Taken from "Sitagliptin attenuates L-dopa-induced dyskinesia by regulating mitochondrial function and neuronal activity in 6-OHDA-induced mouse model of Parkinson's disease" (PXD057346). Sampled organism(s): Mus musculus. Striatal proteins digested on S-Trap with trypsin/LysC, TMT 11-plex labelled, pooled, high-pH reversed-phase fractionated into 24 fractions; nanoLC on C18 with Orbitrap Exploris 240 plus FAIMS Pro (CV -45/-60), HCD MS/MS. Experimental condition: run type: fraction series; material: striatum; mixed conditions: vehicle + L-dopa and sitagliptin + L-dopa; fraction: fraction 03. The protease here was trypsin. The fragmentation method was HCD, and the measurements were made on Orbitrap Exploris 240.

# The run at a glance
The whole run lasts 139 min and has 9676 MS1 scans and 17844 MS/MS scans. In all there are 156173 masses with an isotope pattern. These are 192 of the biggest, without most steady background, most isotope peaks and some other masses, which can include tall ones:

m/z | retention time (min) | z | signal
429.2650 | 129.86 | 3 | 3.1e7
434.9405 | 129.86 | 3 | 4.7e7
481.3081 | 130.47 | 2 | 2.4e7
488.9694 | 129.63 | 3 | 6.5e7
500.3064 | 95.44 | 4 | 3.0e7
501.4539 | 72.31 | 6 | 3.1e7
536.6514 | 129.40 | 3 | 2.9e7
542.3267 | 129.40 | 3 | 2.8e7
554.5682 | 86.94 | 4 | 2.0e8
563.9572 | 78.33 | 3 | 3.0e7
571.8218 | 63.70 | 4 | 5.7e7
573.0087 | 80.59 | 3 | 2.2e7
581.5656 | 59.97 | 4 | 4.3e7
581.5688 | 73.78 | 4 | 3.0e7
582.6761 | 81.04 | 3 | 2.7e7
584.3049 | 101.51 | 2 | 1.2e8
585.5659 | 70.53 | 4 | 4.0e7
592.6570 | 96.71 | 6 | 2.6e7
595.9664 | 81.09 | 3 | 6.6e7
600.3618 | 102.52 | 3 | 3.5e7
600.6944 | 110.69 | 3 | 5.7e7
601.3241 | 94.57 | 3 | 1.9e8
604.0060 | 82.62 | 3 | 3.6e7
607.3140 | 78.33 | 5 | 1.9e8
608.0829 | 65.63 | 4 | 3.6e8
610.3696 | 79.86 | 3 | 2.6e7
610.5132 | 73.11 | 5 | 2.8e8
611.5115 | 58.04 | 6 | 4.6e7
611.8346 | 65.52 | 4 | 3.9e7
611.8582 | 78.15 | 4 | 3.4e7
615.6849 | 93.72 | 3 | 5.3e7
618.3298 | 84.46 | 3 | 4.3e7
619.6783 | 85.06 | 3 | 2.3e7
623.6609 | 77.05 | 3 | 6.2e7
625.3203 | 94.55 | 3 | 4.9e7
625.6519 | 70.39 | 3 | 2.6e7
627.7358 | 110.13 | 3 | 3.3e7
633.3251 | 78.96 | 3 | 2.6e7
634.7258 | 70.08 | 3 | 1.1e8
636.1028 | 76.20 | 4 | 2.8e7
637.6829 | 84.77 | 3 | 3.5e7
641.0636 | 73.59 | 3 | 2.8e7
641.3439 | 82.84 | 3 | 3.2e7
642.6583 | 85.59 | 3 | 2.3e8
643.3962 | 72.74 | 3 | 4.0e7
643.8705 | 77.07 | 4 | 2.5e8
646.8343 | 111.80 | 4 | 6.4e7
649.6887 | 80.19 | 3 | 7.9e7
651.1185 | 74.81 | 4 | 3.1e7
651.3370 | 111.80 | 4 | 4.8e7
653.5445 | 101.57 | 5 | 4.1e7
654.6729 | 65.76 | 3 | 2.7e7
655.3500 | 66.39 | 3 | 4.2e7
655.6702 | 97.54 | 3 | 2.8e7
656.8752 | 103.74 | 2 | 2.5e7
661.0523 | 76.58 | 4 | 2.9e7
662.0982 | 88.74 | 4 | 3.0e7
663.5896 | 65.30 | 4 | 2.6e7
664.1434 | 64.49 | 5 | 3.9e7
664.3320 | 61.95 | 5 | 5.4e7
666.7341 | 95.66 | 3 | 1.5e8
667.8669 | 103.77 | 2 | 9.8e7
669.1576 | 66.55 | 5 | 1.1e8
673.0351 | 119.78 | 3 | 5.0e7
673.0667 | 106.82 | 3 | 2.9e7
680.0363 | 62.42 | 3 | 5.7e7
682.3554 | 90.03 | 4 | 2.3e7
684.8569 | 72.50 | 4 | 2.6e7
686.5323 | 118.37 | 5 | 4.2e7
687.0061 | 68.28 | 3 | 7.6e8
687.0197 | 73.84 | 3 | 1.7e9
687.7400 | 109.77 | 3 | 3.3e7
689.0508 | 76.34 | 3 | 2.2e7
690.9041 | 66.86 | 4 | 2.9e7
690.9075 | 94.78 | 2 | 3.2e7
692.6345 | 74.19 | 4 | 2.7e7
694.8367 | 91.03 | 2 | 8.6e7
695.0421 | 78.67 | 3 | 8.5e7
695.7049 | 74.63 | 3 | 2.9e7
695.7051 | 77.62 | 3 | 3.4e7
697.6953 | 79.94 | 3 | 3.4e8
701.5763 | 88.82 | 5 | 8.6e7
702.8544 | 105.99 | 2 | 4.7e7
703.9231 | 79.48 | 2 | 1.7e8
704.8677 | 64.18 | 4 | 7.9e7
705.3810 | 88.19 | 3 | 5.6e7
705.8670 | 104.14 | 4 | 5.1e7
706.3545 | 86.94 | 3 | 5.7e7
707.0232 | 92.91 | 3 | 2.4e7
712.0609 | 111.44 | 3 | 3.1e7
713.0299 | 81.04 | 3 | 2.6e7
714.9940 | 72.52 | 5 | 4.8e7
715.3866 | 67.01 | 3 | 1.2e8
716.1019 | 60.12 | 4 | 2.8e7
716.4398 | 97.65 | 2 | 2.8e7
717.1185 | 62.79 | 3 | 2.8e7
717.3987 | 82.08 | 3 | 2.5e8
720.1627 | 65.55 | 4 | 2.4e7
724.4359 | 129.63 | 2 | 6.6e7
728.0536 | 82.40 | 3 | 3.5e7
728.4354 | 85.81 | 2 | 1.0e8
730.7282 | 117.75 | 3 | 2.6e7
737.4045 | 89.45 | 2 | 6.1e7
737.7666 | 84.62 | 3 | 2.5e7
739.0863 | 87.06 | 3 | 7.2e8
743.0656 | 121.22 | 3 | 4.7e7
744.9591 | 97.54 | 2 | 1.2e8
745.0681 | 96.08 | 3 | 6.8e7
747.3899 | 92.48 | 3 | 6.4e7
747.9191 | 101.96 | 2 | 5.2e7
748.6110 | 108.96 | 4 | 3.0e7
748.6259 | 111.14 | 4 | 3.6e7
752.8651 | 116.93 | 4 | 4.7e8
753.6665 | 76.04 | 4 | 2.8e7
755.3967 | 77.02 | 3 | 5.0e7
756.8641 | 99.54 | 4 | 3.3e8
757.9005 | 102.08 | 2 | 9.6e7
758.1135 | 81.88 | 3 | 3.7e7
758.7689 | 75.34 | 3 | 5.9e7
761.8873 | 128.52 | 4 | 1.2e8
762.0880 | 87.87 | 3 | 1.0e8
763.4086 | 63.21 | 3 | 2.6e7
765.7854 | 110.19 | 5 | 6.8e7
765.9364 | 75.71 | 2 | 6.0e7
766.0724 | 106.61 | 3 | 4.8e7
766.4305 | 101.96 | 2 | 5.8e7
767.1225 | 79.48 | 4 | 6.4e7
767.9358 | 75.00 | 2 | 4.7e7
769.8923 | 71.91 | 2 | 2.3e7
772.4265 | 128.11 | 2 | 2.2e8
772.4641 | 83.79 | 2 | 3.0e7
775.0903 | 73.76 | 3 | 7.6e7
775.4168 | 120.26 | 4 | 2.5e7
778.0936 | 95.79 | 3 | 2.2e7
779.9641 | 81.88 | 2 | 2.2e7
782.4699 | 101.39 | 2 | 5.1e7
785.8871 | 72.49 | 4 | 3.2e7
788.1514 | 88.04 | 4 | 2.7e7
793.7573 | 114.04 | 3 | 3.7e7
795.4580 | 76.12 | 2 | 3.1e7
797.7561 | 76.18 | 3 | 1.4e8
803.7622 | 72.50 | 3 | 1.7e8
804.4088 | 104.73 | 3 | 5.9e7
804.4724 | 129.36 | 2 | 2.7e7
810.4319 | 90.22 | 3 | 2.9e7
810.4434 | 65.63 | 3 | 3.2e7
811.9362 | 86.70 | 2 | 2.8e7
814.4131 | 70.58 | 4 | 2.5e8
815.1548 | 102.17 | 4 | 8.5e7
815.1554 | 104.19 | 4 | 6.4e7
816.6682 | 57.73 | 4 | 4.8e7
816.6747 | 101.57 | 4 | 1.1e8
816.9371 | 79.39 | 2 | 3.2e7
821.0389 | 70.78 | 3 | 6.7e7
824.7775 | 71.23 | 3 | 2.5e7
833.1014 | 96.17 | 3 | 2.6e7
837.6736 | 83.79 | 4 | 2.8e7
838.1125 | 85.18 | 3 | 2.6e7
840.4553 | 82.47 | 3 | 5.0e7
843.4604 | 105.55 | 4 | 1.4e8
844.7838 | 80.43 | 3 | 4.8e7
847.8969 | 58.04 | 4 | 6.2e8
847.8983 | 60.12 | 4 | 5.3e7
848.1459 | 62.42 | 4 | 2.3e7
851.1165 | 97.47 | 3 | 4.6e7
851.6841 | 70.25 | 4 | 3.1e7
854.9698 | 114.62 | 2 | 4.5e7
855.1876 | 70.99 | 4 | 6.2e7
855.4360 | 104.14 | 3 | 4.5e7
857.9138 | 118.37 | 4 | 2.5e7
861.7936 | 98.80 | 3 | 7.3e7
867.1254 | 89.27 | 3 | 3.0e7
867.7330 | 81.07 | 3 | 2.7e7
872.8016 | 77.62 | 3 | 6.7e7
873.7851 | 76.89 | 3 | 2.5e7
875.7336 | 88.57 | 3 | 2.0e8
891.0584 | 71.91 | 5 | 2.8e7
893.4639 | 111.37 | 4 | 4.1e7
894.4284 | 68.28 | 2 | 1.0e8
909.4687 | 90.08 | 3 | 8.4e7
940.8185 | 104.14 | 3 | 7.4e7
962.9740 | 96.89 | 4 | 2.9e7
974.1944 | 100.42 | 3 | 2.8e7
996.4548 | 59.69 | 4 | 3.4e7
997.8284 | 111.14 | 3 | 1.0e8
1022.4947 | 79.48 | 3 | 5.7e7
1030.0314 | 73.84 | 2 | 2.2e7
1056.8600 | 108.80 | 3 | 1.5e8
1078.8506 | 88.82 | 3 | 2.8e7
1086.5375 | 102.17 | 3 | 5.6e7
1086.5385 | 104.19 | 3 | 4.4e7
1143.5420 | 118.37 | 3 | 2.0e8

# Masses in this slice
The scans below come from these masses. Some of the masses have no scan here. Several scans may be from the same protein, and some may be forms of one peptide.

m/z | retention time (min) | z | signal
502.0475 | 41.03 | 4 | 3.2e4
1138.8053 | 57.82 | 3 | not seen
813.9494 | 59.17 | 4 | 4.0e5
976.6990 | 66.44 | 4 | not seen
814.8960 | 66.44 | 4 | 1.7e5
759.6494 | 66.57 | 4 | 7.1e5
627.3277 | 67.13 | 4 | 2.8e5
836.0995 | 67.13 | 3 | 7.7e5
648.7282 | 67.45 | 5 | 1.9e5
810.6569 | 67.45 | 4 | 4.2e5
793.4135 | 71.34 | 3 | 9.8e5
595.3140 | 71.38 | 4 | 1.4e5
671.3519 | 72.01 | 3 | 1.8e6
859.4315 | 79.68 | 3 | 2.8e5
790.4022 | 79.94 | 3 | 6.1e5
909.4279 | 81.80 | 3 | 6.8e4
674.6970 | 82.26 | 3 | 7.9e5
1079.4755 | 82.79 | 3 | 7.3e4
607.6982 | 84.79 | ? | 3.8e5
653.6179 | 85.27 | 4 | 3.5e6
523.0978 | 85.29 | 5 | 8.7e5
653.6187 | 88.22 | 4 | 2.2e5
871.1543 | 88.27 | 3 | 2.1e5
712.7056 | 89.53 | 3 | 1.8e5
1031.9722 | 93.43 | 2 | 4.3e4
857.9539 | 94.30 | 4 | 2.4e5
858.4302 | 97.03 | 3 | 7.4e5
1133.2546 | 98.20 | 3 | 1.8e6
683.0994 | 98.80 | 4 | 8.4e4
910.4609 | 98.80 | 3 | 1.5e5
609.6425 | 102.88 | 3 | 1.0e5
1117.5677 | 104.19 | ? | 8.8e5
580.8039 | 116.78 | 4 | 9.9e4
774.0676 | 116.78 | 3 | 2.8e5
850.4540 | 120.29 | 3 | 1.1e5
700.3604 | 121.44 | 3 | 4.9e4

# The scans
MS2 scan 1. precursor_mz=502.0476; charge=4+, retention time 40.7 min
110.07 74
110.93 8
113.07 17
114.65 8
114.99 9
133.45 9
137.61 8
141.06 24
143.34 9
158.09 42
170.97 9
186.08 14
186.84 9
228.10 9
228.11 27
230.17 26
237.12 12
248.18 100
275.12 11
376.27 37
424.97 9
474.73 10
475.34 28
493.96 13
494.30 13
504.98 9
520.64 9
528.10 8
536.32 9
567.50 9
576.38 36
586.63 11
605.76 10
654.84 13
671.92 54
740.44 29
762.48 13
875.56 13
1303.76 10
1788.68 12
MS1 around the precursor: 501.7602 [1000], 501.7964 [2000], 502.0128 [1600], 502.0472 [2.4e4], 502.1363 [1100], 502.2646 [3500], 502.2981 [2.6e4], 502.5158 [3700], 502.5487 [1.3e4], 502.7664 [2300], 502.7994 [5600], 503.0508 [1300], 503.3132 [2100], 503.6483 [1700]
Sequence: unidentified

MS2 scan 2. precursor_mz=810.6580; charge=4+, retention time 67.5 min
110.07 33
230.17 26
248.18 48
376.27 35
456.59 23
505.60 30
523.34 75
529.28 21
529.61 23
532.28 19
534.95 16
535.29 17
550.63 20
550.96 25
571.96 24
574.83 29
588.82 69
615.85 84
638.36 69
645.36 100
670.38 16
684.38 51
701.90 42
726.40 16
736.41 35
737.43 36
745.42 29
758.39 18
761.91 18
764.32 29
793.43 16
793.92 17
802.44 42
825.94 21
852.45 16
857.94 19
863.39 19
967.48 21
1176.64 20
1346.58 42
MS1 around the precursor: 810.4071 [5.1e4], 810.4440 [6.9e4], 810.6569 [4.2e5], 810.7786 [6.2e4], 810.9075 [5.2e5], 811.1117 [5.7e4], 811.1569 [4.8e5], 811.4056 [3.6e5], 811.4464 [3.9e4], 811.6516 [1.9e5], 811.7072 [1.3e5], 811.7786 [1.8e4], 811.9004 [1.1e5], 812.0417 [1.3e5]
Sequence: (+229.16)-YRIEQGSLILSNVQPTDTMVTQC(+57.02)EAR at M+1 [90%]
Protein: Neural cell adhesion molecule L1 (L1cam, P11627)
What each peak is:
110.07 33 ?
230.17 26 cleaved tag
248.18 48 ?
376.27 35 ?
456.59 23 ?
505.60 30 ?
523.34 75 ?
529.28 21 ?
529.61 23 ?
532.28 19 b7 2+
534.95 16 ?
535.29 17 ?
550.63 20 ?
550.96 25 ?
571.96 24 ?
574.83 29 ?
588.82 69 b8 2+
615.85 84 ?
638.36 69 ?
645.36 100 b9 2+
670.38 16 ?
684.38 51 ?
701.90 42 b10 2+
726.40 16 ?
736.41 35 b11-H2O 2+
737.43 36 ?
745.42 29 b11 2+
758.39 18 ?
761.91 18 ?
764.32 29 y6
793.43 16 b12-H2O 2+
793.92 17 ?
802.44 42 b12 2+
825.94 21 ?
852.45 16 ?
857.94 19 ?
863.39 19 y7
967.48 21 ?
1176.64 20 b8
1346.58 42 ?

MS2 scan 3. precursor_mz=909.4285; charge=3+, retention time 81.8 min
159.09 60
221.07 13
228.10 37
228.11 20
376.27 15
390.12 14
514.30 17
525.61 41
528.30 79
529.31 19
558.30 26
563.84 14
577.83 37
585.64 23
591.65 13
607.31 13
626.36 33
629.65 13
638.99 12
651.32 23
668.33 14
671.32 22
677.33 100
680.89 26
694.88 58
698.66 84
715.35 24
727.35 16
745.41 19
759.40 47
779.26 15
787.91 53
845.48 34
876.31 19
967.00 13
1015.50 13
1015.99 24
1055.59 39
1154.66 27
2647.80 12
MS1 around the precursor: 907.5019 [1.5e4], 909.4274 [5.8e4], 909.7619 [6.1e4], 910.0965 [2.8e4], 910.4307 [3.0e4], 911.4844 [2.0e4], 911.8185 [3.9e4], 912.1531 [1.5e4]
Sequence: (+229.16)-ALDRLQEVPHEGPM(+15.99)C(+57.02)DLLWSD [85%]
Protein: Serine/threonine-protein phosphatase 2A catalytic subunit beta isoform (Ppp2cb, P62715) (or a close relative)
What each peak is:
159.09 60 immonium W
221.07 13 y2
228.10 37 ?
228.11 20 ?
376.27 15 ?
390.12 14 ?
514.30 17 ?
525.61 41 ?
528.30 79 b7 2+
529.31 19 b3
558.30 26 ?
563.84 14 ?
577.83 37 b8 2+
585.64 23 ?
591.65 13 ?
607.31 13 ?
626.36 33 b9 2+
629.65 13 ?
638.99 12 ?
651.32 23 ?
668.33 14 ?
671.32 22 ?
677.33 100 ?
680.89 26 ?
694.88 58 b10 2+
698.66 84 ?
715.35 24 ?
727.35 16 ?
745.41 19 ?
759.40 47 b11 2+
779.26 15 ?
787.91 53 b12 2+
845.48 34 ?
876.31 19 ?
967.00 13 ?
1015.50 13 ?
1015.99 24 ?
1055.59 39 b7
1154.66 27 b8
2647.80 12 ?

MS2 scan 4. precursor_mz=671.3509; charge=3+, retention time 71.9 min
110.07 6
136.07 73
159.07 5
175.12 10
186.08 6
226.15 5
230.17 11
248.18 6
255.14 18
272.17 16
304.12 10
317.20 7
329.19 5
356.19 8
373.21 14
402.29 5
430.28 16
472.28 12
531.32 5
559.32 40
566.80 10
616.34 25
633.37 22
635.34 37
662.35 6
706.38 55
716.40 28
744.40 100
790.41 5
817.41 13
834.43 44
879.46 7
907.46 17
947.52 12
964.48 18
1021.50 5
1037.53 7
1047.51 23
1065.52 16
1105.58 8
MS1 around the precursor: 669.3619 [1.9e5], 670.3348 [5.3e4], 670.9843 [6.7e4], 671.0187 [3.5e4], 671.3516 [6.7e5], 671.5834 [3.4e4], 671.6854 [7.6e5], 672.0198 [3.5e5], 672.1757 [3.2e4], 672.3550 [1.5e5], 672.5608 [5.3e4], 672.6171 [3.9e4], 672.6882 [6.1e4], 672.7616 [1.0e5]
Sequence: (+229.16)-SIEGQYGTLQAYVTPR [99%]
Protein: BBSome complex member BBS7 (Bbs7, Q8K2G4)
What each peak is:
110.07 6 ?
136.07 73 immonium Y
159.07 5 internal GT
175.12 10 y1
186.08 6 internal GQ
226.15 5 ?
230.17 11 cleaved tag
248.18 6 ?
255.14 18 y2-NH3
272.17 16 y2
304.12 10 ?
317.20 7 b1
329.19 5 ?
356.19 8 y3-NH3
373.21 14 y3
402.29 5 a2
430.28 16 b2
472.28 12 y4
531.32 5 a3
559.32 40 b3
566.80 10 ?
616.34 25 b4
633.37 22 ?
635.34 37 y5
662.35 6 ?
706.38 55 y6
716.40 28 a5
744.40 100 b5
790.41 5 ?
817.41 13 y7-NH3
834.43 44 y7
879.46 7 a6
907.46 17 b6
947.52 12 y8
964.48 18 b7
1021.50 5 ?
1037.53 7 a8
1047.51 23 b8-H2O
1065.52 16 b8
1105.58 8 y10

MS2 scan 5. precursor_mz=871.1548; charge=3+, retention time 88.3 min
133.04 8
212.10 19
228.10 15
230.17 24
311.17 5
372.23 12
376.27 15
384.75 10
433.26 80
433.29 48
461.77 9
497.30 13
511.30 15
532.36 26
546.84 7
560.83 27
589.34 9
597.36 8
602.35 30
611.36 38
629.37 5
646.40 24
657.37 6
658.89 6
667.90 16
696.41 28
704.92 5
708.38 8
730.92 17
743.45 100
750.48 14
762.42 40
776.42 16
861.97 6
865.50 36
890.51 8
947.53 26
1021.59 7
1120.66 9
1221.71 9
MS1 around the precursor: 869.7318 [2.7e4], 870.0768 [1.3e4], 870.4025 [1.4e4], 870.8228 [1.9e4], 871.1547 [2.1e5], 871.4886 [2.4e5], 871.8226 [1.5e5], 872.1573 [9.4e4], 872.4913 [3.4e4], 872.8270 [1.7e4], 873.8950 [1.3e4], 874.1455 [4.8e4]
Sequence: (+229.16)-YK(+229.16)DGVVTIGC(+57.02)IGFPNVGK(+229.16) [99%]
Protein: Guanine nucleotide-binding protein-like 1 (Gnl1, P36916)
What each peak is:
133.04 8 immonium C(cam)
212.10 19 internal PN
228.10 15 ?
230.17 24 cleaved tag
311.17 5 internal PNV
372.23 12 y5 2+
376.27 15 y1
384.75 10 ?
433.26 80 b3 2+
433.29 48 y2
461.77 9 b4 2+
497.30 13 ?
511.30 15 b5 2+
532.36 26 y3
546.84 7 ?
560.83 27 b6 2+
589.34 9 ?
597.36 8 ?
602.35 30 b7-H2O 2+
611.36 38 b7 2+
629.37 5 y4-NH3
646.40 24 y4
657.37 6 ?
658.89 6 b8-H2O 2+
667.90 16 b8 2+
696.41 28 b9 2+
704.92 5 ?
708.38 8 ?
730.92 17 ?
743.45 100 y5
750.48 14 b2
762.42 40 ?
776.42 16 b10 2+
861.97 6 ?
865.50 36 b3
890.51 8 y6
947.53 26 y7
1021.59 7 b5
1120.66 9 b6
1221.71 9 b7

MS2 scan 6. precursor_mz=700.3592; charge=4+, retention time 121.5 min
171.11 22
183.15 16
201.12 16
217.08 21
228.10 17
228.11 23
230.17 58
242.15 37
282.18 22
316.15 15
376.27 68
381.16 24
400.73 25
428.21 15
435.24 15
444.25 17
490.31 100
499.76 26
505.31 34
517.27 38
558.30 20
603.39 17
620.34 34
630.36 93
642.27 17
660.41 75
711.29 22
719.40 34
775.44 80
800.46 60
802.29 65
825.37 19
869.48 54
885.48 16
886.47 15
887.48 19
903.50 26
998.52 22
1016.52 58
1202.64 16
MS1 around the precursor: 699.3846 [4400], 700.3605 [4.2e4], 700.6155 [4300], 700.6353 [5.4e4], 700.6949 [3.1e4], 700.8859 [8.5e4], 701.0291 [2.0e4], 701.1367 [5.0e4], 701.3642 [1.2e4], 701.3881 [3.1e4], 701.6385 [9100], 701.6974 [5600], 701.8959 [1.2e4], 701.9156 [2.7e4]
Sequence: not identified

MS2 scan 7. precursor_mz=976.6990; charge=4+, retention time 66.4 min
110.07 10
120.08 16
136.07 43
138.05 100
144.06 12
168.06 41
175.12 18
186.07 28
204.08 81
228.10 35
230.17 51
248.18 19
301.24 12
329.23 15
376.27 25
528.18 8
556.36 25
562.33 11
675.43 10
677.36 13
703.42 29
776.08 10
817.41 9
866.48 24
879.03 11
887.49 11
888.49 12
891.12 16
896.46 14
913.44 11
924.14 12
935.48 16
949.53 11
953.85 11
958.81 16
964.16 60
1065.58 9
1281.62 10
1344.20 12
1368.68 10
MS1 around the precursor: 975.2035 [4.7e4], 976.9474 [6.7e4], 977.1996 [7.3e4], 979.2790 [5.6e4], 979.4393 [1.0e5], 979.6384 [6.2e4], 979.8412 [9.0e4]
Sequence: (+229.16)-VINFYAGANQSMNVTC(+57.02)VGK(+229.16)R carrying about 1216 Da of N-glycan of unsettled composition [90%]
Protein: Sodium/potassium-transporting ATPase subunit beta-2 (Atp1b2, P14231)
What each peak is:
110.07 10 ?
120.08 16 immonium F
136.07 43 immonium Y
138.05 100 ox HexNAc fragment
144.06 12 ox HexNAc fragment
168.06 41 ox HexNAc-2H2O
175.12 18 y1
186.07 28 ox HexNAc-H2O
204.08 81 ox HexNAc
228.10 35 ?
230.17 51 cleaved tag
248.18 19 ?
301.24 12 a1
329.23 15 b1
376.27 25 ?
528.18 8 ?
556.36 25 b3
562.33 11 ?
675.43 10 a4
677.36 13 ?
703.42 29 b4
776.08 10 ?
817.41 9 ?
866.48 24 b5
879.03 11 ?
887.49 11 ?
888.49 12 ?
891.12 16 ?
896.46 14 Y0 3+
913.44 11 ?
924.14 12 ?
935.48 16 ?
949.53 11 y6
953.85 11 ?
958.81 16 ?
964.16 60 Y1 3+
1065.58 9 b8
1281.62 10 ?
1344.20 12 Y0 2+
1368.68 10 ?

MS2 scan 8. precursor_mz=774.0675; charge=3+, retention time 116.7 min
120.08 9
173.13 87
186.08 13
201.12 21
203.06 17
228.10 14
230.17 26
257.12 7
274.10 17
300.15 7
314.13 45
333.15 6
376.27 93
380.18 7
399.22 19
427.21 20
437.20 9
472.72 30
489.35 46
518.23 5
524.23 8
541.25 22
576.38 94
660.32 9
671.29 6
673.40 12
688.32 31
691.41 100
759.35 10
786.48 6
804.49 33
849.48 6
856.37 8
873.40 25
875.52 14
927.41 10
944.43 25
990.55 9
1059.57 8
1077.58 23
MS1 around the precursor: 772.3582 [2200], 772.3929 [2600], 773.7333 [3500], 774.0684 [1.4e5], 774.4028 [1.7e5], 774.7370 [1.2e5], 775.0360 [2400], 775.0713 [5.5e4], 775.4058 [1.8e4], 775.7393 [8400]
Sequence: TVPTDINFANAVSDALDSLK(+229.16) [99%]
Protein: Glycerophosphocholine cholinephosphodiesterase ENPP6 (Enpp6, Q8BGN3)
What each peak is:
120.08 9 immonium F
173.13 87 a2
186.08 13 internal AN
201.12 21 b2
203.06 17 internal SD
228.10 14 ?
230.17 26 cleaved tag
257.12 7 internal ANA
274.10 17 internal SDA
300.15 7 internal DAL
314.13 45 internal PTD
333.15 6 internal NFA
376.27 93 y1
380.18 7 ?
399.22 19 b4
427.21 20 internal PTDI
437.20 9 ?
472.72 30 ?
489.35 46 y2
518.23 5 ?
524.23 8 ?
541.25 22 internal PTDIN
576.38 94 y3
660.32 9 ?
671.29 6 ?
673.40 12 y4-H2O
688.32 31 internal PTDINF
691.41 100 y4
759.35 10 ?
786.48 6 y5-H2O
804.49 33 y5
849.48 6 ?
856.37 8 ?
873.40 25 ?
875.52 14 y6
927.41 10 ?
944.43 25 ?
990.55 9 y7
1059.57 8 y8-H2O
1077.58 23 y8

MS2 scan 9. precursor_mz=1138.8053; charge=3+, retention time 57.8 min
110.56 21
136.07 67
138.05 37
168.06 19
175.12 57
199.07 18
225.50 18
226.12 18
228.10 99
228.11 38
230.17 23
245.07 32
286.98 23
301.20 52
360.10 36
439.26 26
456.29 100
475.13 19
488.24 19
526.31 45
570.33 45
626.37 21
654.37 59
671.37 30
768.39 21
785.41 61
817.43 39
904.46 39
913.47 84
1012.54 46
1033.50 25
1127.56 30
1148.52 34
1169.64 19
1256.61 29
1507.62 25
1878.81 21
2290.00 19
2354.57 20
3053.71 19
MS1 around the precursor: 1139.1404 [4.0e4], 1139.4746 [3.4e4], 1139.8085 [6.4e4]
Sequence: (+229.16)-APQQYSEDEDDYEDEDEDVQNTNPAIR [99%]
Protein: Ubiquitin carboxyl-terminal hydrolase BAP1 (Bap1, Q99PU7)
What each peak is:
110.56 21 ?
136.07 67 immonium Y
138.05 37 ?
168.06 19 ?
175.12 57 y1
199.07 18 ?
225.50 18 ?
226.12 18 internal PQ
228.10 99 ?
228.11 38 ?
230.17 23 cleaved tag
245.07 32 internal ED
286.98 23 ?
301.20 52 b1
360.10 36 internal DED
439.26 26 y4-NH3
456.29 100 y4
475.13 19 internal DEDD
488.24 19 ?
526.31 45 b3
570.33 45 y5
626.37 21 a4
654.37 59 b4
671.37 30 y6
768.39 21 y7-NH3
785.41 61 y7
817.43 39 b5
904.46 39 b6
913.47 84 y8
1012.54 46 y9
1033.50 25 b7
1127.56 30 y10
1148.52 34 b8
1169.64 19 ?
1256.61 29 y11
1507.62 25 b11
1878.81 21 ?
2290.00 19 ?
2354.57 20 ?
3053.71 19 ?

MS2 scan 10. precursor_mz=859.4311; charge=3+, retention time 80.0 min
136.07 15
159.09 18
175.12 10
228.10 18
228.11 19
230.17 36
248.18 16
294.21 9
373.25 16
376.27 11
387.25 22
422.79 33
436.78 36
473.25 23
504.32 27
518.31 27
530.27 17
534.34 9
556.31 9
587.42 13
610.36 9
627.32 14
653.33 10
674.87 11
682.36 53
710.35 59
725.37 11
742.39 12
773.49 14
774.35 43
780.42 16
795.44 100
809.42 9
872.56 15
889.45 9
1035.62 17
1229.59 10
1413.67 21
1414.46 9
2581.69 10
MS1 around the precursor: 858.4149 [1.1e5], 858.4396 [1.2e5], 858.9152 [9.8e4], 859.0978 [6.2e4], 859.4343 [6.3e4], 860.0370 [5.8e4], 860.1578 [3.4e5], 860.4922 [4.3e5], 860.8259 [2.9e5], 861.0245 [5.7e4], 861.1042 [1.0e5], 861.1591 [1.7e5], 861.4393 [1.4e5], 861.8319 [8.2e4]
Sequence: (+229.16)-K(+229.16)WVYPSEQM(+15.99)FWNAM(+15.99)LR [90%]
Protein: Holocytochrome c-type synthase (Hccs, P53702)
What each peak is:
136.07 15 immonium Y
159.09 18 immonium W
175.12 10 y1
228.10 18 ?
228.11 19 ?
230.17 36 cleaved tag
248.18 16 ?
294.21 9 b1 2+
373.25 16 ?
376.27 11 ?
387.25 22 b2 2+
422.79 33 ?
436.78 36 b3 2+
473.25 23 ?
504.32 27 ?
518.31 27 b4 2+
530.27 17 ?
534.34 9 ?
556.31 9 y5-CH4SO
587.42 13 b1
610.36 9 b6 2+
627.32 14 ?
653.33 10 ?
674.87 11 b7 2+
682.36 53 ?
710.35 59 ?
725.37 11 ?
742.39 12 y6-CH4SO
773.49 14 b2
774.35 43 ?
780.42 16 ?
795.44 100 ?
809.42 9 ?
872.56 15 b3
889.45 9 y7-CH4SO
1035.62 17 b4
1229.59 10 ?
1413.67 21 ?
1414.46 9 ?
2581.69 10 ?

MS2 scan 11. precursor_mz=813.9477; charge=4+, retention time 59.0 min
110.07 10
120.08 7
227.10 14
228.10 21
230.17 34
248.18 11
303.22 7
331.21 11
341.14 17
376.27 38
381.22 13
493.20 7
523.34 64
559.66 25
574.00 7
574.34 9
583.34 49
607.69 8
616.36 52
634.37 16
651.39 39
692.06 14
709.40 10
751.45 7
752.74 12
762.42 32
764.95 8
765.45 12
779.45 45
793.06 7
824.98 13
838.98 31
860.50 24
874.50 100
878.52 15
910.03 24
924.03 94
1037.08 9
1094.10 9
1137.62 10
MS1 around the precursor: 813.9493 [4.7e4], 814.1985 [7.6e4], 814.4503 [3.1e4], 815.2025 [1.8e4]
Sequence: (+229.16)-TPK(+229.16)EK(+229.16)EEFAVPENSTVQQFK(+229.16) [99%]
Protein: Ubiquilin-2 (Ubqln2, Q9QZM0)
What each peak is:
110.07 10 ?
120.08 7 immonium F
227.10 14 internal PE
228.10 21 ?
230.17 34 cleaved tag
248.18 11 ?
303.22 7 a1
331.21 11 b1
341.14 17 internal PEN
376.27 38 y1
381.22 13 ?
493.20 7 ?
523.34 64 y2
559.66 25 b8 3+
574.00 7 ?
574.34 9 ?
583.34 49 b9 3+
607.69 8 ?
616.36 52 b10 3+
634.37 16 y3-NH3
651.39 39 y3
692.06 14 ?
709.40 10 ?
751.45 7 ?
752.74 12 ?
762.42 32 y4-NH3
764.95 8 ?
765.45 12 b7 2+
779.45 45 y4
793.06 7 ?
824.98 13 ?
838.98 31 b8 2+
860.50 24 ?
874.50 100 b9 2+
878.52 15 y5
910.03 24 ?
924.03 94 b10 2+
1037.08 9 b12 2+
1094.10 9 b13 2+
1137.62 10 b14 2+

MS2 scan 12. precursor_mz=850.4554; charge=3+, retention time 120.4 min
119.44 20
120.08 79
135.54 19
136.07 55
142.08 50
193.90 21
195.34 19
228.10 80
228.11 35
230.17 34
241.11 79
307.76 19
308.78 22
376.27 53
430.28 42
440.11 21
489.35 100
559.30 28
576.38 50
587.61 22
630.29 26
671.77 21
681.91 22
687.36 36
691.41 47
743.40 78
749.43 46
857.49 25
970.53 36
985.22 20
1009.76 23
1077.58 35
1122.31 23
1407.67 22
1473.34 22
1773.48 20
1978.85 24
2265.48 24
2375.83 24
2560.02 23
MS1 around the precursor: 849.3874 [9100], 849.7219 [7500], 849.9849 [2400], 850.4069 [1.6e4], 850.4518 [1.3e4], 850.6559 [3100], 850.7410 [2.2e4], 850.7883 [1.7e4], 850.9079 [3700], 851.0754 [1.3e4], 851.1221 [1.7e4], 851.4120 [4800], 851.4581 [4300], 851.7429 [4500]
Relative to scan 8, this peptide measures about 229.16 Da heavier. Recurring here: scan 8's y1, y2, y3, y4 and y8. Shifted by that mass: scan 8's b2 to 430.28.
Sequence: (+229.16)-TVPTDINFANAVSDALDSLK(+229.16) [90%]
Protein: Glycerophosphocholine cholinephosphodiesterase ENPP6 (Enpp6, Q8BGN3)
What each peak is:
119.44 20 ?
120.08 79 immonium F
135.54 19 ?
136.07 55 ?
142.08 50 ?
193.90 21 ?
195.34 19 ?
228.10 80 ?
228.11 35 ?
230.17 34 cleaved tag
241.11 79 ?
307.76 19 ?
308.78 22 ?
376.27 53 y1
430.28 42 b2
440.11 21 ?
489.35 100 y2
559.30 28 ?
576.38 50 y3
587.61 22 ?
630.29 26 ?
671.77 21 ?
681.91 22 ?
687.36 36 ?
691.41 47 y4
743.40 78 b5
749.43 46 ?
857.49 25 ?
970.53 36 b7
985.22 20 ?
1009.76 23 ?
1077.58 35 y8
1122.31 23 ?
1407.67 22 ?
1473.34 22 ?
1773.48 20 ?
1978.85 24 ?
2265.48 24 ?
2375.83 24 ?
2560.02 23 ?

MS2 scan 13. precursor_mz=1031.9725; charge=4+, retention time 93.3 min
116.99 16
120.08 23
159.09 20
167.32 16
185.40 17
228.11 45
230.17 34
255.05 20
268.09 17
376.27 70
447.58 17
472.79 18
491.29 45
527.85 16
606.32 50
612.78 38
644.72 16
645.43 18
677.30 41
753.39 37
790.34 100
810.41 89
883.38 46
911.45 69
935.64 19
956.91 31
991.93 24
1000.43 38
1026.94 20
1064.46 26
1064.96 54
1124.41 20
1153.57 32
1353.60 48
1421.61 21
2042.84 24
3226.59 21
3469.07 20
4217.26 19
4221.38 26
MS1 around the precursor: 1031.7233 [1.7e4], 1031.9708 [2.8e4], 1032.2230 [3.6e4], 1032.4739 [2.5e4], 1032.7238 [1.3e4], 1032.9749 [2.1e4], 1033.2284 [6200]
Sequence: (+229.16)-RNDSYTEEEPEWFSAGPTSQSETIELTGFDDK(+229.16) at M+1 [85%]
Protein: Eukaryotic translation initiation factor 4E transporter (Eif4enif1, Q9EST3)
What each peak is:
116.99 16 ?
120.08 23 immonium F
159.09 20 immonium W
167.32 16 ?
185.40 17 ?
228.11 45 ?
230.17 34 cleaved tag
255.05 20 ?
268.09 17 ?
376.27 70 y1
447.58 17 ?
472.79 18 ?
491.29 45 y2
527.85 16 ?
606.32 50 y3
612.78 38 b8 2+
644.72 16 ?
645.43 18 ?
677.30 41 b9 2+
753.39 37 y4
790.34 100 b11 2+
810.41 89 y5
883.38 46 b12 2+
911.45 69 y6
935.64 19 ?
956.91 31 b13 2+
991.93 24 b14-NH3 2+
1000.43 38 b14 2+
1026.94 20 b15-H2O 2+
1064.46 26 b16 2+
1064.96 54 b16 2+ isotope
1124.41 20 ?
1153.57 32 y8
1353.60 48 b9
1421.61 21 ?
2042.84 24 ?
3226.59 21 ?
3469.07 20 ?
4217.26 19 ?
4221.38 26 ?

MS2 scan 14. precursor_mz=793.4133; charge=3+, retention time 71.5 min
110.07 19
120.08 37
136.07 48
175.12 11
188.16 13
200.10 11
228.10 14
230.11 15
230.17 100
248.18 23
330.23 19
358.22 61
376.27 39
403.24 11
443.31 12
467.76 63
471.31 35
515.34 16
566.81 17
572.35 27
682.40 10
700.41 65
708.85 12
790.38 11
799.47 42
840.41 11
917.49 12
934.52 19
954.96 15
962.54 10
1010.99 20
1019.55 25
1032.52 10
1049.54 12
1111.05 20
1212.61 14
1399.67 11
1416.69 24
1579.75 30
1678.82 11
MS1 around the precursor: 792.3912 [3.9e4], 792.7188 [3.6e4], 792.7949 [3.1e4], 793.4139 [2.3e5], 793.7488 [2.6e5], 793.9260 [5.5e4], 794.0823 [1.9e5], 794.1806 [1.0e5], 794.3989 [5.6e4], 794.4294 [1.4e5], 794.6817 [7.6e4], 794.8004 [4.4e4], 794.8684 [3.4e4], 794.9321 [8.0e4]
Sequence: (+229.16)-QITQVYGFYDEC(+57.02)LRK(+229.16) [99%]
Protein: Serine/threonine-protein phosphatase 2A catalytic subunit beta isoform (Ppp2cb, P62715) (or a close relative)
What each peak is:
110.07 19 ?
120.08 37 immonium F
136.07 48 immonium Y
175.12 11 ?
188.16 13 ?
200.10 11 ?
228.10 14 ?
230.11 15 internal TQ
230.17 100 cleaved tag
248.18 23 ?
330.23 19 a1
358.22 61 b1
376.27 39 y1
403.24 11 y4 2+
443.31 12 a2
467.76 63 y5 2+
471.31 35 b2
515.34 16 y2-NH3
566.81 17 ?
572.35 27 b3
682.40 10 b4-H2O
700.41 65 b4
708.85 12 y9 2+
790.38 11 y10 2+
799.47 42 b5
840.41 11 ?
917.49 12 y5-NH3
934.52 19 y5
954.96 15 ?
962.54 10 b6
1010.99 20 ?
1019.55 25 b7
1032.52 10 y6-NH3
1049.54 12 y6
1111.05 20 ?
1212.61 14 y7
1399.67 11 y9-NH3
1416.69 24 y9
1579.75 30 y10
1678.82 11 y11

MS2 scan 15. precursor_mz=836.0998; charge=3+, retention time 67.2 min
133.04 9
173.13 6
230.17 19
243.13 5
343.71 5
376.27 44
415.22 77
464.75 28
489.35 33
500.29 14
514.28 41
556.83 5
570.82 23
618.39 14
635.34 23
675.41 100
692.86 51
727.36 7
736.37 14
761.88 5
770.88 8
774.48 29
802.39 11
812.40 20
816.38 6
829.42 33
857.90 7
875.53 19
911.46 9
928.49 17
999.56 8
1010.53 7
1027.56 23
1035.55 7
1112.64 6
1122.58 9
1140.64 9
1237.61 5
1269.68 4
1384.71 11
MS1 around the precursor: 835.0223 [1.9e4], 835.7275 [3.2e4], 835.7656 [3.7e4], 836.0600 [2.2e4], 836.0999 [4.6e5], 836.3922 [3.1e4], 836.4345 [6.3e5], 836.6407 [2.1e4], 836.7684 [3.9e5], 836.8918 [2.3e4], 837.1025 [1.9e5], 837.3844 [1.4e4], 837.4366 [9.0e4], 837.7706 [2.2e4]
Sequence: (+229.16)-DRNVDVVLEDSC(+57.02)TVGEIK(+229.16) [99%]
Protein: FAS-associated factor 1 (Faf1, P54731)
What each peak is:
133.04 9 immonium C(cam)
173.13 6 ?
230.17 19 cleaved tag
243.13 5 internal LE
343.71 5 ?
376.27 44 y1
415.22 77 b5 2+
464.75 28 b6 2+
489.35 33 y2
500.29 14 ?
514.28 41 b7 2+
556.83 5 ?
570.82 23 b8 2+
618.39 14 y3
635.34 23 b9 2+
675.41 100 y4
692.86 51 b10 2+
727.36 7 b11-H2O 2+
736.37 14 b11 2+
761.88 5 ?
770.88 8 ?
774.48 29 y5
802.39 11 ?
812.40 20 b5-NH3
816.38 6 b12 2+
829.42 33 b5
857.90 7 b13-H2O 2+
875.53 19 y6
911.46 9 b6-NH3
928.49 17 b6
999.56 8 a7
1010.53 7 b7-NH3
1027.56 23 b7
1035.55 7 y7
1112.64 6 a8
1122.58 9 y8
1140.64 9 b8
1237.61 5 y9
1269.68 4 b9
1384.71 11 b10

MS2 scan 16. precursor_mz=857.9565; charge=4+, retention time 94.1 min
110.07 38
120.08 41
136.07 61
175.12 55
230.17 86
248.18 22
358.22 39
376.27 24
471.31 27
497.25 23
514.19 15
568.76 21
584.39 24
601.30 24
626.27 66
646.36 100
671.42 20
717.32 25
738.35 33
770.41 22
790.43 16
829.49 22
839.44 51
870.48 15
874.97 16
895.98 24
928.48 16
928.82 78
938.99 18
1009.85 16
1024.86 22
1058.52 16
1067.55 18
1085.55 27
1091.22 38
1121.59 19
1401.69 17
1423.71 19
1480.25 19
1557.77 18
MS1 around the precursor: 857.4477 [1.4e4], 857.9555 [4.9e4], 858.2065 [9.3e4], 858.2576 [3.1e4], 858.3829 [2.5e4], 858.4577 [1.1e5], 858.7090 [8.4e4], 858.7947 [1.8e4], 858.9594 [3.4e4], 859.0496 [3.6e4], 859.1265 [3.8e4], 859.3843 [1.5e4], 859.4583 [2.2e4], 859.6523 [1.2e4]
Sequence: (+229.16)-QLLSASYEFQREFTQGVK(+229.16)PDWTIAR [90%]
Protein: m-AAA protease-interacting protein 1, mitochondrial (Maip1, Q8BHE8)
What each peak is:
110.07 38 ?
120.08 41 immonium F
136.07 61 immonium Y
175.12 55 y1
230.17 86 cleaved tag
248.18 22 ?
358.22 39 b1
376.27 24 ?
471.31 27 b2
497.25 23 ?
514.19 15 ?
568.76 21 ?
584.39 24 b3
601.30 24 ?
626.27 66 ?
646.36 100 y5
671.42 20 b4
717.32 25 ?
738.35 33 ?
770.41 22 ?
790.43 16 ?
829.49 22 b6
839.44 51 ?
870.48 15 ?
874.97 16 ?
895.98 24 ?
928.48 16 b20 3+
928.82 78 ?
938.99 18 y14 2+
1009.85 16 ?
1024.86 22 ?
1058.52 16 ?
1067.55 18 ?
1085.55 27 ?
1091.22 38 ?
1121.59 19 b8
1401.69 17 ?
1423.71 19 ?
1480.25 19 ?
1557.77 18 ?

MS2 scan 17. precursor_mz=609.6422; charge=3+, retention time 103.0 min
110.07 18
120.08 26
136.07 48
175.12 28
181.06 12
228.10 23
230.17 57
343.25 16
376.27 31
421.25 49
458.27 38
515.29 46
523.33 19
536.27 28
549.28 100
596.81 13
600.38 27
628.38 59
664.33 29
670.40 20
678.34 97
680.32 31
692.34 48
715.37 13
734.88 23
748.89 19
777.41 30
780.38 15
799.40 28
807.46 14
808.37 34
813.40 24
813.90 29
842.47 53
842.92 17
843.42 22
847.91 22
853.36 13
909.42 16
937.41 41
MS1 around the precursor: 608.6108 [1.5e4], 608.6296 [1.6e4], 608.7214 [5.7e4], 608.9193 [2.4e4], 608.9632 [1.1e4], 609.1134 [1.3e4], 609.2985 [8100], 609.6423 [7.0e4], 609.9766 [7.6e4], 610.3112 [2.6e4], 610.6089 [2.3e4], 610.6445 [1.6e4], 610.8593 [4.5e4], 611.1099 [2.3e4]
Sequence: (+229.16)-FGDMQEIIQN(+0.98)FVR [99%]
Protein: Protein NDRG2 (Ndrg2, Q9QYG0)
What each peak is:
110.07 18 ?
120.08 26 immonium F
136.07 48 ?
175.12 28 y1
181.06 12 ?
228.10 23 ?
230.17 57 cleaved tag
343.25 16 ?
376.27 31 ?
421.25 49 y3
458.27 38 ?
515.29 46 ?
523.33 19 ?
536.27 28 y4
549.28 100 b3
596.81 13 ?
600.38 27 ?
628.38 59 ?
664.33 29 y5
670.40 20 ?
678.34 97 ?
680.32 31 b4
692.34 48 ?
715.37 13 ?
734.88 23 ?
748.89 19 ?
777.41 30 y6
780.38 15 a5
799.40 28 ?
807.46 14 ?
808.37 34 b5
813.40 24 ?
813.90 29 ?
842.47 53 ?
842.92 17 ?
843.42 22 ?
847.91 22 ?
853.36 13 ?
909.42 16 a6
937.41 41 b6

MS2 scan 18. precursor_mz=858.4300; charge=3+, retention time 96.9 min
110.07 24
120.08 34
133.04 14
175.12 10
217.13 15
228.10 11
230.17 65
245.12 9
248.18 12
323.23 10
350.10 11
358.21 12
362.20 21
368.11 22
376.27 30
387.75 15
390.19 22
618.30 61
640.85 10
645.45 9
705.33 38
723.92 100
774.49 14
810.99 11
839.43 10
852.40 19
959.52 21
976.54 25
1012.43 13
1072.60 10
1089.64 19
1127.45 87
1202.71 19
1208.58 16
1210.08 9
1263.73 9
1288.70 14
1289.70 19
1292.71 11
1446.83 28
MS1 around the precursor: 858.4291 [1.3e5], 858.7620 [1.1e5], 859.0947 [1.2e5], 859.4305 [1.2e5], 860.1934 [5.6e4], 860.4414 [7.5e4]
Sequence: (+229.16)-C(+57.02)LDSFC(+57.02)DPFLISDELRK(+229.16) [99%]
Protein: Cilia- and flagella-associated protein 300 (Cfap300, Q8CC70)
What each peak is:
110.07 24 ?
120.08 34 immonium F
133.04 14 immonium C(cam)
175.12 10 ?
217.13 15 internal PF-CO
228.10 11 ?
230.17 65 cleaved tag
245.12 9 internal PF
248.18 12 ?
323.23 10 y3 2+
350.10 11 ?
358.21 12 internal PFL
362.20 21 a1
368.11 22 ?
376.27 30 y1
387.75 15 y4 2+
390.19 22 b1
618.30 61 b3
640.85 10 ?
645.45 9 y3
705.33 38 b4
723.92 100 y10 2+
774.49 14 y4
810.99 11 ?
839.43 10 ?
852.40 19 b5
959.52 21 y6-NH3
976.54 25 y6
1012.43 13 b6
1072.60 10 y7-NH3
1089.64 19 ?
1127.45 87 b7
1202.71 19 y8
1208.58 16 ?
1210.08 9 ?
1263.73 9 ?
1288.70 14 ?
1289.70 19 ?
1292.71 11 ?
1446.83 28 y10

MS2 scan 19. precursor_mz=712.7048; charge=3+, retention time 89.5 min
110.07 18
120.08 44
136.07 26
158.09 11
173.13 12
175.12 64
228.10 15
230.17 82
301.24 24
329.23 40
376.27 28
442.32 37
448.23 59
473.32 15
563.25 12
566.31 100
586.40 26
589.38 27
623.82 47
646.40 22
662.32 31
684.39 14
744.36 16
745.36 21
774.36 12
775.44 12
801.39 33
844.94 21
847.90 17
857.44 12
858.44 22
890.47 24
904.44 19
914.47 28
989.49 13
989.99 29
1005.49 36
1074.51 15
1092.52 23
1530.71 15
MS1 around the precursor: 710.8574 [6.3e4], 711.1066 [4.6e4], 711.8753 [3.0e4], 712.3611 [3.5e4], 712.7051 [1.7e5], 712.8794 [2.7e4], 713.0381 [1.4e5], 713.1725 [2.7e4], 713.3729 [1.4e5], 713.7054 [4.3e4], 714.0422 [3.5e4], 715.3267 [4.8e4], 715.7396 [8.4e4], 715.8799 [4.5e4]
Sequence: (+229.16)-VLFGEDDSLLRVDC(+57.02)IR [99%]
Protein: Ubiquitin carboxyl-terminal hydrolase BAP1 (Bap1, Q99PU7)
What each peak is:
110.07 18 ?
120.08 44 immonium F
136.07 26 ?
158.09 11 y1-NH3
173.13 12 ?
175.12 64 y1
228.10 15 ?
230.17 82 cleaved tag
301.24 24 a1
329.23 40 b1
376.27 28 ?
442.32 37 b2
448.23 59 y3
473.32 15 ?
563.25 12 y4
566.31 100 y9 2+
586.40 26 ?
589.38 27 b3
623.82 47 y10 2+
646.40 22 b4
662.32 31 y5
684.39 14 ?
744.36 16 ?
745.36 21 ?
774.36 12 y13 2+
775.44 12 b5
801.39 33 y6-NH3
844.94 21 b13 2+
847.90 17 y14 2+
857.44 12 ?
858.44 22 ?
890.47 24 b6
904.44 19 y15 2+
914.47 28 y7-NH3
989.49 13 ?
989.99 29 ?
1005.49 36 b7
1074.51 15 b8-H2O
1092.52 23 b8
1530.71 15 y13-NH3

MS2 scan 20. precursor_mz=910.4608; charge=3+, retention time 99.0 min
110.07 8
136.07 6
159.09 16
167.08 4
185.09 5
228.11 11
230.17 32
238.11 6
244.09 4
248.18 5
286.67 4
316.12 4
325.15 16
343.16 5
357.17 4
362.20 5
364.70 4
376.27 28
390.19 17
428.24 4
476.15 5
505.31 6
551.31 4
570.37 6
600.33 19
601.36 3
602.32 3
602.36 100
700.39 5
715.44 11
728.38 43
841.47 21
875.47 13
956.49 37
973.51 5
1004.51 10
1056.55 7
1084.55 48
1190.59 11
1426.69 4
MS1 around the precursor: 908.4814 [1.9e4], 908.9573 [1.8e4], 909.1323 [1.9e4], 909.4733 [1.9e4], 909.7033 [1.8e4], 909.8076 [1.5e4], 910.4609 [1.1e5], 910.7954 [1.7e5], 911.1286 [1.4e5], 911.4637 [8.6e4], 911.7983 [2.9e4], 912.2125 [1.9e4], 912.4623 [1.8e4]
Sequence: (+229.16)-C(+57.02)PLQIDQPSASIWEC(+57.02)LPEK(+229.16) [99%]
Protein: Protein FAM53B (Fam53b, Q8BGR5)
What each peak is:
110.07 8 ?
136.07 6 ?
159.09 16 immonium W
167.08 4 internal PS-H2O
185.09 5 internal PS
228.11 11 ?
230.17 32 cleaved tag
238.11 6 ?
244.09 4 internal DQ
248.18 5 ?
286.67 4 ?
316.12 4 internal WE
325.15 16 ?
343.16 5 internal PSAS
357.17 4 internal QID
362.20 5 a1
364.70 4 ?
376.27 28 y1
390.19 17 b1
428.24 4 ?
476.15 5 internal WEC(+57.02)
505.31 6 y2
551.31 4 ?
570.37 6 ?
600.33 19 b3
601.36 3 ?
602.32 3 ?
602.36 100 y3
700.39 5 a4
715.44 11 y4
728.38 43 b4
841.47 21 b5
875.47 13 y5
956.49 37 b6
973.51 5 ?
1004.51 10 y6
1056.55 7 a7
1084.55 48 b7
1190.59 11 y7
1426.69 4 b11

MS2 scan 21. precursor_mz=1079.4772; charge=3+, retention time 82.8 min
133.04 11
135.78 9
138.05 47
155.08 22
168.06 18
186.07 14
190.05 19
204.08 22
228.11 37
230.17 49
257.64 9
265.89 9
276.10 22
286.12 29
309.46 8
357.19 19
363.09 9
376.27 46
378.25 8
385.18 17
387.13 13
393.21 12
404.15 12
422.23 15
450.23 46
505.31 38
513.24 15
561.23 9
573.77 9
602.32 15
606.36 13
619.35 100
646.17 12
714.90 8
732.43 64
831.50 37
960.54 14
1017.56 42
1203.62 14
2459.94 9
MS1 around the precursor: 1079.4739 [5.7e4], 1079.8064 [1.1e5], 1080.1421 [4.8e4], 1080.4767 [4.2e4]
Sequence: unassigned

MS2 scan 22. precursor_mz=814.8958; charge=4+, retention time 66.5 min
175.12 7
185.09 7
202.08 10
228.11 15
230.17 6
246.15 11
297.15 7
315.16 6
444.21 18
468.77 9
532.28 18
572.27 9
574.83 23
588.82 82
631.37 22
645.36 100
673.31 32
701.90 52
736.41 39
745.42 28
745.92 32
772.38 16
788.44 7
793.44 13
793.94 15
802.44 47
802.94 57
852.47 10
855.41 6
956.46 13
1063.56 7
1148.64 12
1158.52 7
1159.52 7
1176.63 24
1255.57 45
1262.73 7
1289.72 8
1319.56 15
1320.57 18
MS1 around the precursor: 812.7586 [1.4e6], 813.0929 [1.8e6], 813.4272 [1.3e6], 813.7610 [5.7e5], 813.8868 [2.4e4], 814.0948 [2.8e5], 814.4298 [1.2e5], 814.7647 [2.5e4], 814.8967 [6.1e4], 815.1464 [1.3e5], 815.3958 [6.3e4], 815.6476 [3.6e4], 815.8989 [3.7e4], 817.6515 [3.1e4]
Sequence: (+229.16)-YRIEQGSLILSN(+0.98)VQ(+0.98)PTDTM(+15.99)VTQC(+57.02)EAR [35%]; or (+229.16)-YRIEQGSLILSN(+0.98)VQPTDTM(+15.99)VTQ(+0.98)C(+57.02)EAR [35%]; or (+229.16)-YRIEQGSLILSNVQPTDTM(+15.99)VTQ(+0.98)C(+57.02)EAR at M+1 [5%]; or (+229.16)-YRIEQGSLILSNVQ(+0.98)PTDTM(+15.99)VTQC(+57.02)EAR at M+1 [5%]
Protein: Neural cell adhesion molecule L1 (L1cam, P11627)
What each peak is, assuming the first:
175.12 7 y1
185.09 7 ?
202.08 10 ?
228.11 15 ?
230.17 6 cleaved tag
246.15 11 y2
297.15 7 ?
315.16 6 ?
444.21 18 ?
468.77 9 ?
532.28 18 b7 2+
572.27 9 ?
574.83 23 ?
588.82 82 b8 2+
631.37 22 ?
645.36 100 b9 2+
673.31 32 ?
701.90 52 b10 2+
736.41 39 b11-H2O 2+
745.42 28 b11 2+
745.92 32 b11 2+ isotope
772.38 16 ?
788.44 7 ?
793.44 13 ?
793.94 15 ?
802.44 47 ?
802.94 57 ?
852.47 10 ?
855.41 6 ?
956.46 13 ?
1063.56 7 b7
1148.64 12 a8
1158.52 7 ?
1159.52 7 ?
1176.63 24 b8
1255.57 45 ?
1262.73 7 ?
1289.72 8 b9
1319.56 15 ?
1320.57 18 ?

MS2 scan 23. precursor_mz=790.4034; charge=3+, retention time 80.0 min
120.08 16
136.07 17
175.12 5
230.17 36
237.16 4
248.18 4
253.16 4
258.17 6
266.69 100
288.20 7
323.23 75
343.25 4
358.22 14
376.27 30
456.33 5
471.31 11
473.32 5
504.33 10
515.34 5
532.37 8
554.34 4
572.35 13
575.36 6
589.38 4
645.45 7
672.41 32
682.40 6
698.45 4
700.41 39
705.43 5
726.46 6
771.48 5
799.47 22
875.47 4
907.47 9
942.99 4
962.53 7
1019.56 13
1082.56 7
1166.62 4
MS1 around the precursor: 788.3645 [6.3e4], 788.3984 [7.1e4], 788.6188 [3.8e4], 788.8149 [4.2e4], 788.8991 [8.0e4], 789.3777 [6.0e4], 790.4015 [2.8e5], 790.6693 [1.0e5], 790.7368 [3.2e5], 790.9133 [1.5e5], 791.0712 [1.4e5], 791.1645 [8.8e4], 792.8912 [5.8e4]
Relative to scan 14, the neutral mass is about 9.03 Da lighter. Recurring here: scan 14's b1, b2, b3, b4, b5, b6, b7 and y1.
Sequence: (+229.16)-QITQVYGFYDEC(+47.98)LRK(+229.16) [90%]
Protein: Serine/threonine-protein phosphatase 2A catalytic subunit beta isoform (Ppp2cb, P62715) (or a close relative)
What each peak is:
120.08 16 immonium F
136.07 17 immonium Y
175.12 5 ?
230.17 36 cleaved tag
237.16 4 ?
248.18 4 ?
253.16 4 ?
258.17 6 y2-NH3 2+
266.69 100 y2 2+
288.20 7 ?
323.23 75 y3 2+
343.25 4 ?
358.22 14 b1
376.27 30 y1
456.33 5 ?
471.31 11 b2
473.32 5 ?
504.33 10 ?
515.34 5 y2-NH3
532.37 8 y2
554.34 4 b3-H2O
572.35 13 b3
575.36 6 ?
589.38 4 ?
645.45 7 y3
672.41 32 a4
682.40 6 b4-H2O
698.45 4 ?
700.41 39 b4
705.43 5 ?
726.46 6 ?
771.48 5 a5
799.47 22 b5
875.47 4 ?
907.47 9 y5-H2O
942.99 4 ?
962.53 7 b6
1019.56 13 b7
1082.56 7 ?
1166.62 4 b8

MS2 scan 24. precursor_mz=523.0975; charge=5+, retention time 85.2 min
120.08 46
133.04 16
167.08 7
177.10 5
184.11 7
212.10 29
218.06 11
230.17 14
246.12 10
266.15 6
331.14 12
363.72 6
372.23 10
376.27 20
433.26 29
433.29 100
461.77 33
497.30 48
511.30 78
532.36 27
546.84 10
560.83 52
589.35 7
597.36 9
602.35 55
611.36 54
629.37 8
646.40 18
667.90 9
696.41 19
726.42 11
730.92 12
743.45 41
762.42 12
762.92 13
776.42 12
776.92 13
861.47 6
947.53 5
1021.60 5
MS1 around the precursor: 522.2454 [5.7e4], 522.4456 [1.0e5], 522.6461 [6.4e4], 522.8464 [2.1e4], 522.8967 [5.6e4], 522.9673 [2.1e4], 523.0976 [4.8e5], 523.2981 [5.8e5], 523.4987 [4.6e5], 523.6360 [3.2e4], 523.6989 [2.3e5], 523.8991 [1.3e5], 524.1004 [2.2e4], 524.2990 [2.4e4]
Same neutral mass as scan 5, in a different charge state, but 3 min earlier. Recurring here: that scan's b10 2+, y1, y2, y3, y4, y5, y5 2+ and y7.
Sequence: (+229.16)-YK(+229.16)DGVVTIGC(+57.02)IGFPNVGK(+229.16) [99%]
Protein: Guanine nucleotide-binding protein-like 1 (Gnl1, P36916)
What each peak is:
120.08 46 immonium F
133.04 16 immonium C(cam)
167.08 7 ?
177.10 5 ?
184.11 7 internal PN-CO
212.10 29 internal PN
218.06 11 internal GC(+57.02)
230.17 14 cleaved tag
246.12 10 ?
266.15 6 ?
331.14 12 internal IGC(+57.02)
363.72 6 y5-NH3 2+
372.23 10 y5 2+
376.27 20 y1
433.26 29 b3 2+
433.29 100 y2
461.77 33 b4 2+
497.30 48 ?
511.30 78 b5 2+
532.36 27 y3
546.84 10 ?
560.83 52 b6 2+
589.35 7 ?
597.36 9 ?
602.35 55 b7-H2O 2+
611.36 54 b7 2+
629.37 8 y4-NH3
646.40 18 y4
667.90 9 b8 2+
696.41 19 b9 2+
726.42 11 y5-NH3
730.92 12 ?
743.45 41 y5
762.42 12 ?
762.92 13 ?
776.42 12 b10 2+
776.92 13 b10 2+ isotope
861.47 6 b12 2+
947.53 5 y7
1021.60 5 b5

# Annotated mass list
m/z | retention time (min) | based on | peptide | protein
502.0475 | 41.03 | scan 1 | unknown | -
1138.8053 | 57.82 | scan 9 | (+229.16)-APQQYSEDEDDYEDEDEDVQNTNPAIR | Bap1
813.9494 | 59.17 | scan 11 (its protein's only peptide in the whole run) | (+229.16)-TPK(+229.16)EK(+229.16)EEFAVPENSTVQQFK(+229.16) | Ubqln2 (rests on one peptide)
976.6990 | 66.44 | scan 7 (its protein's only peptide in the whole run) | (+229.16)-VINFYAGANQSMNVTC(+57.02)VGK(+229.16)R, glycosylated (about 1216 Da of glycan, composition uncertain) | Atp1b2 (rests on one peptide)
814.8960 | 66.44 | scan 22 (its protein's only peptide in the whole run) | (+229.16)-YRIEQGSLILSN(+0.98)VQ(+0.98)PTDTM(+15.99)VTQC(+57.02)EAR (modification uncertain) | L1cam (rests on one peptide)
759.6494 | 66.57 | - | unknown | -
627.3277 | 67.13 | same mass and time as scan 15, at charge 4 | (+229.16)-DRNVDVVLEDSC(+57.02)TVGEIK(+229.16) | Faf1
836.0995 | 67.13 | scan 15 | (+229.16)-DRNVDVVLEDSC(+57.02)TVGEIK(+229.16) | Faf1
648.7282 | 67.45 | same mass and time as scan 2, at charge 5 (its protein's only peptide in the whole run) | (+229.16)-YRIEQGSLILSNVQPTDTMVTQC(+57.02)EAR at M+1 | L1cam (rests on one peptide)
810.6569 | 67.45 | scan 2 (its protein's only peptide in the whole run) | (+229.16)-YRIEQGSLILSNVQPTDTMVTQC(+57.02)EAR at M+1 | L1cam (rests on one peptide)
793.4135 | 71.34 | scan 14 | (+229.16)-QITQVYGFYDEC(+57.02)LRK(+229.16) | Ppp2cb (or a close relative)
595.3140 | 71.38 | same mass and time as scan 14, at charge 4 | (+229.16)-QITQVYGFYDEC(+57.02)LRK(+229.16) | Ppp2cb (or a close relative)
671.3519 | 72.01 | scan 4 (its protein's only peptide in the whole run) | (+229.16)-SIEGQYGTLQAYVTPR | Bbs7 (rests on one peptide)
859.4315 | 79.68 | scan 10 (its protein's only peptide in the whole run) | (+229.16)-K(+229.16)WVYPSEQM(+15.99)FWNAM(+15.99)LR | Hccs (rests on one peptide)
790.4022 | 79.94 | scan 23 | (+229.16)-QITQVYGFYDEC(+47.98)LRK(+229.16) | Ppp2cb (or a close relative)
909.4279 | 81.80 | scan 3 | (+229.16)-ALDRLQEVPHEGPM(+15.99)C(+57.02)DLLWSD | Ppp2cb (or a close relative)
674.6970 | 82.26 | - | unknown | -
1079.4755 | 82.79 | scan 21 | unknown | -
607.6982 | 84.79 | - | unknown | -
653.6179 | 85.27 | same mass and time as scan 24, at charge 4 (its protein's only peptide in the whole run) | (+229.16)-YK(+229.16)DGVVTIGC(+57.02)IGFPNVGK(+229.16) | Gnl1 (rests on one peptide)
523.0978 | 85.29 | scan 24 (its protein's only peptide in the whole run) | (+229.16)-YK(+229.16)DGVVTIGC(+57.02)IGFPNVGK(+229.16) | Gnl1 (rests on one peptide)
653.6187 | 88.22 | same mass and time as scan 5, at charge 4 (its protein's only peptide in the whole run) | (+229.16)-YK(+229.16)DGVVTIGC(+57.02)IGFPNVGK(+229.16) | Gnl1 (rests on one peptide)
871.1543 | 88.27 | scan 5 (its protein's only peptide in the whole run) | (+229.16)-YK(+229.16)DGVVTIGC(+57.02)IGFPNVGK(+229.16) | Gnl1 (rests on one peptide)
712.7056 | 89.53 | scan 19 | (+229.16)-VLFGEDDSLLRVDC(+57.02)IR | Bap1
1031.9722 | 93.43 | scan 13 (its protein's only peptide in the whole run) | (+229.16)-RNDSYTEEEPEWFSAGPTSQSETIELTGFDDK(+229.16) at M+1 | Eif4enif1 (rests on one peptide)
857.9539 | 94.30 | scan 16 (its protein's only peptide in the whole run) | (+229.16)-QLLSASYEFQREFTQGVK(+229.16)PDWTIAR | Maip1 (rests on one peptide)
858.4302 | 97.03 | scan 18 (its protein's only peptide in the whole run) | (+229.16)-C(+57.02)LDSFC(+57.02)DPFLISDELRK(+229.16) | Cfap300 (rests on one peptide)
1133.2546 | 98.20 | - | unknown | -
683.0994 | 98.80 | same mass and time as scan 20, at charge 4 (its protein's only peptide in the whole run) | (+229.16)-C(+57.02)PLQIDQPSASIWEC(+57.02)LPEK(+229.16) | Fam53b (rests on one peptide)
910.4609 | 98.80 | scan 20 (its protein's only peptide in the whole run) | (+229.16)-C(+57.02)PLQIDQPSASIWEC(+57.02)LPEK(+229.16) | Fam53b (rests on one peptide)
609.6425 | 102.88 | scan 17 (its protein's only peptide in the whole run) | (+229.16)-FGDMQEIIQN(+0.98)FVR | Ndrg2 (rests on one peptide)
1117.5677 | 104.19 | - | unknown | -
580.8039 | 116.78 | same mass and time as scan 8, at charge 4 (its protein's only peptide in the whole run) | TVPTDINFANAVSDALDSLK(+229.16) | Enpp6 (rests on one peptide)
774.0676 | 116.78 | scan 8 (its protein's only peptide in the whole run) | TVPTDINFANAVSDALDSLK(+229.16) | Enpp6 (rests on one peptide)
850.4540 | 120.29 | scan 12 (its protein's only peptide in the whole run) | (+229.16)-TVPTDINFANAVSDALDSLK(+229.16) | Enpp6 (rests on one peptide)
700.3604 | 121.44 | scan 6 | unknown | -

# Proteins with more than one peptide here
- Scans 3, 14 and 23: 2 peptides of Serine/threonine-protein phosphatase 2A catalytic subunit beta isoform (Ppp2cb, P62715). These scans cover residues 122-136 and 182-202 of its 309 residues. Each could also come from a close relative.
- Scans 9 and 19: 2 peptides of Ubiquitin carboxyl-terminal hydrolase BAP1 (Bap1, Q99PU7). These scans cover residues 390-416 and 529-544 of its 728 residues.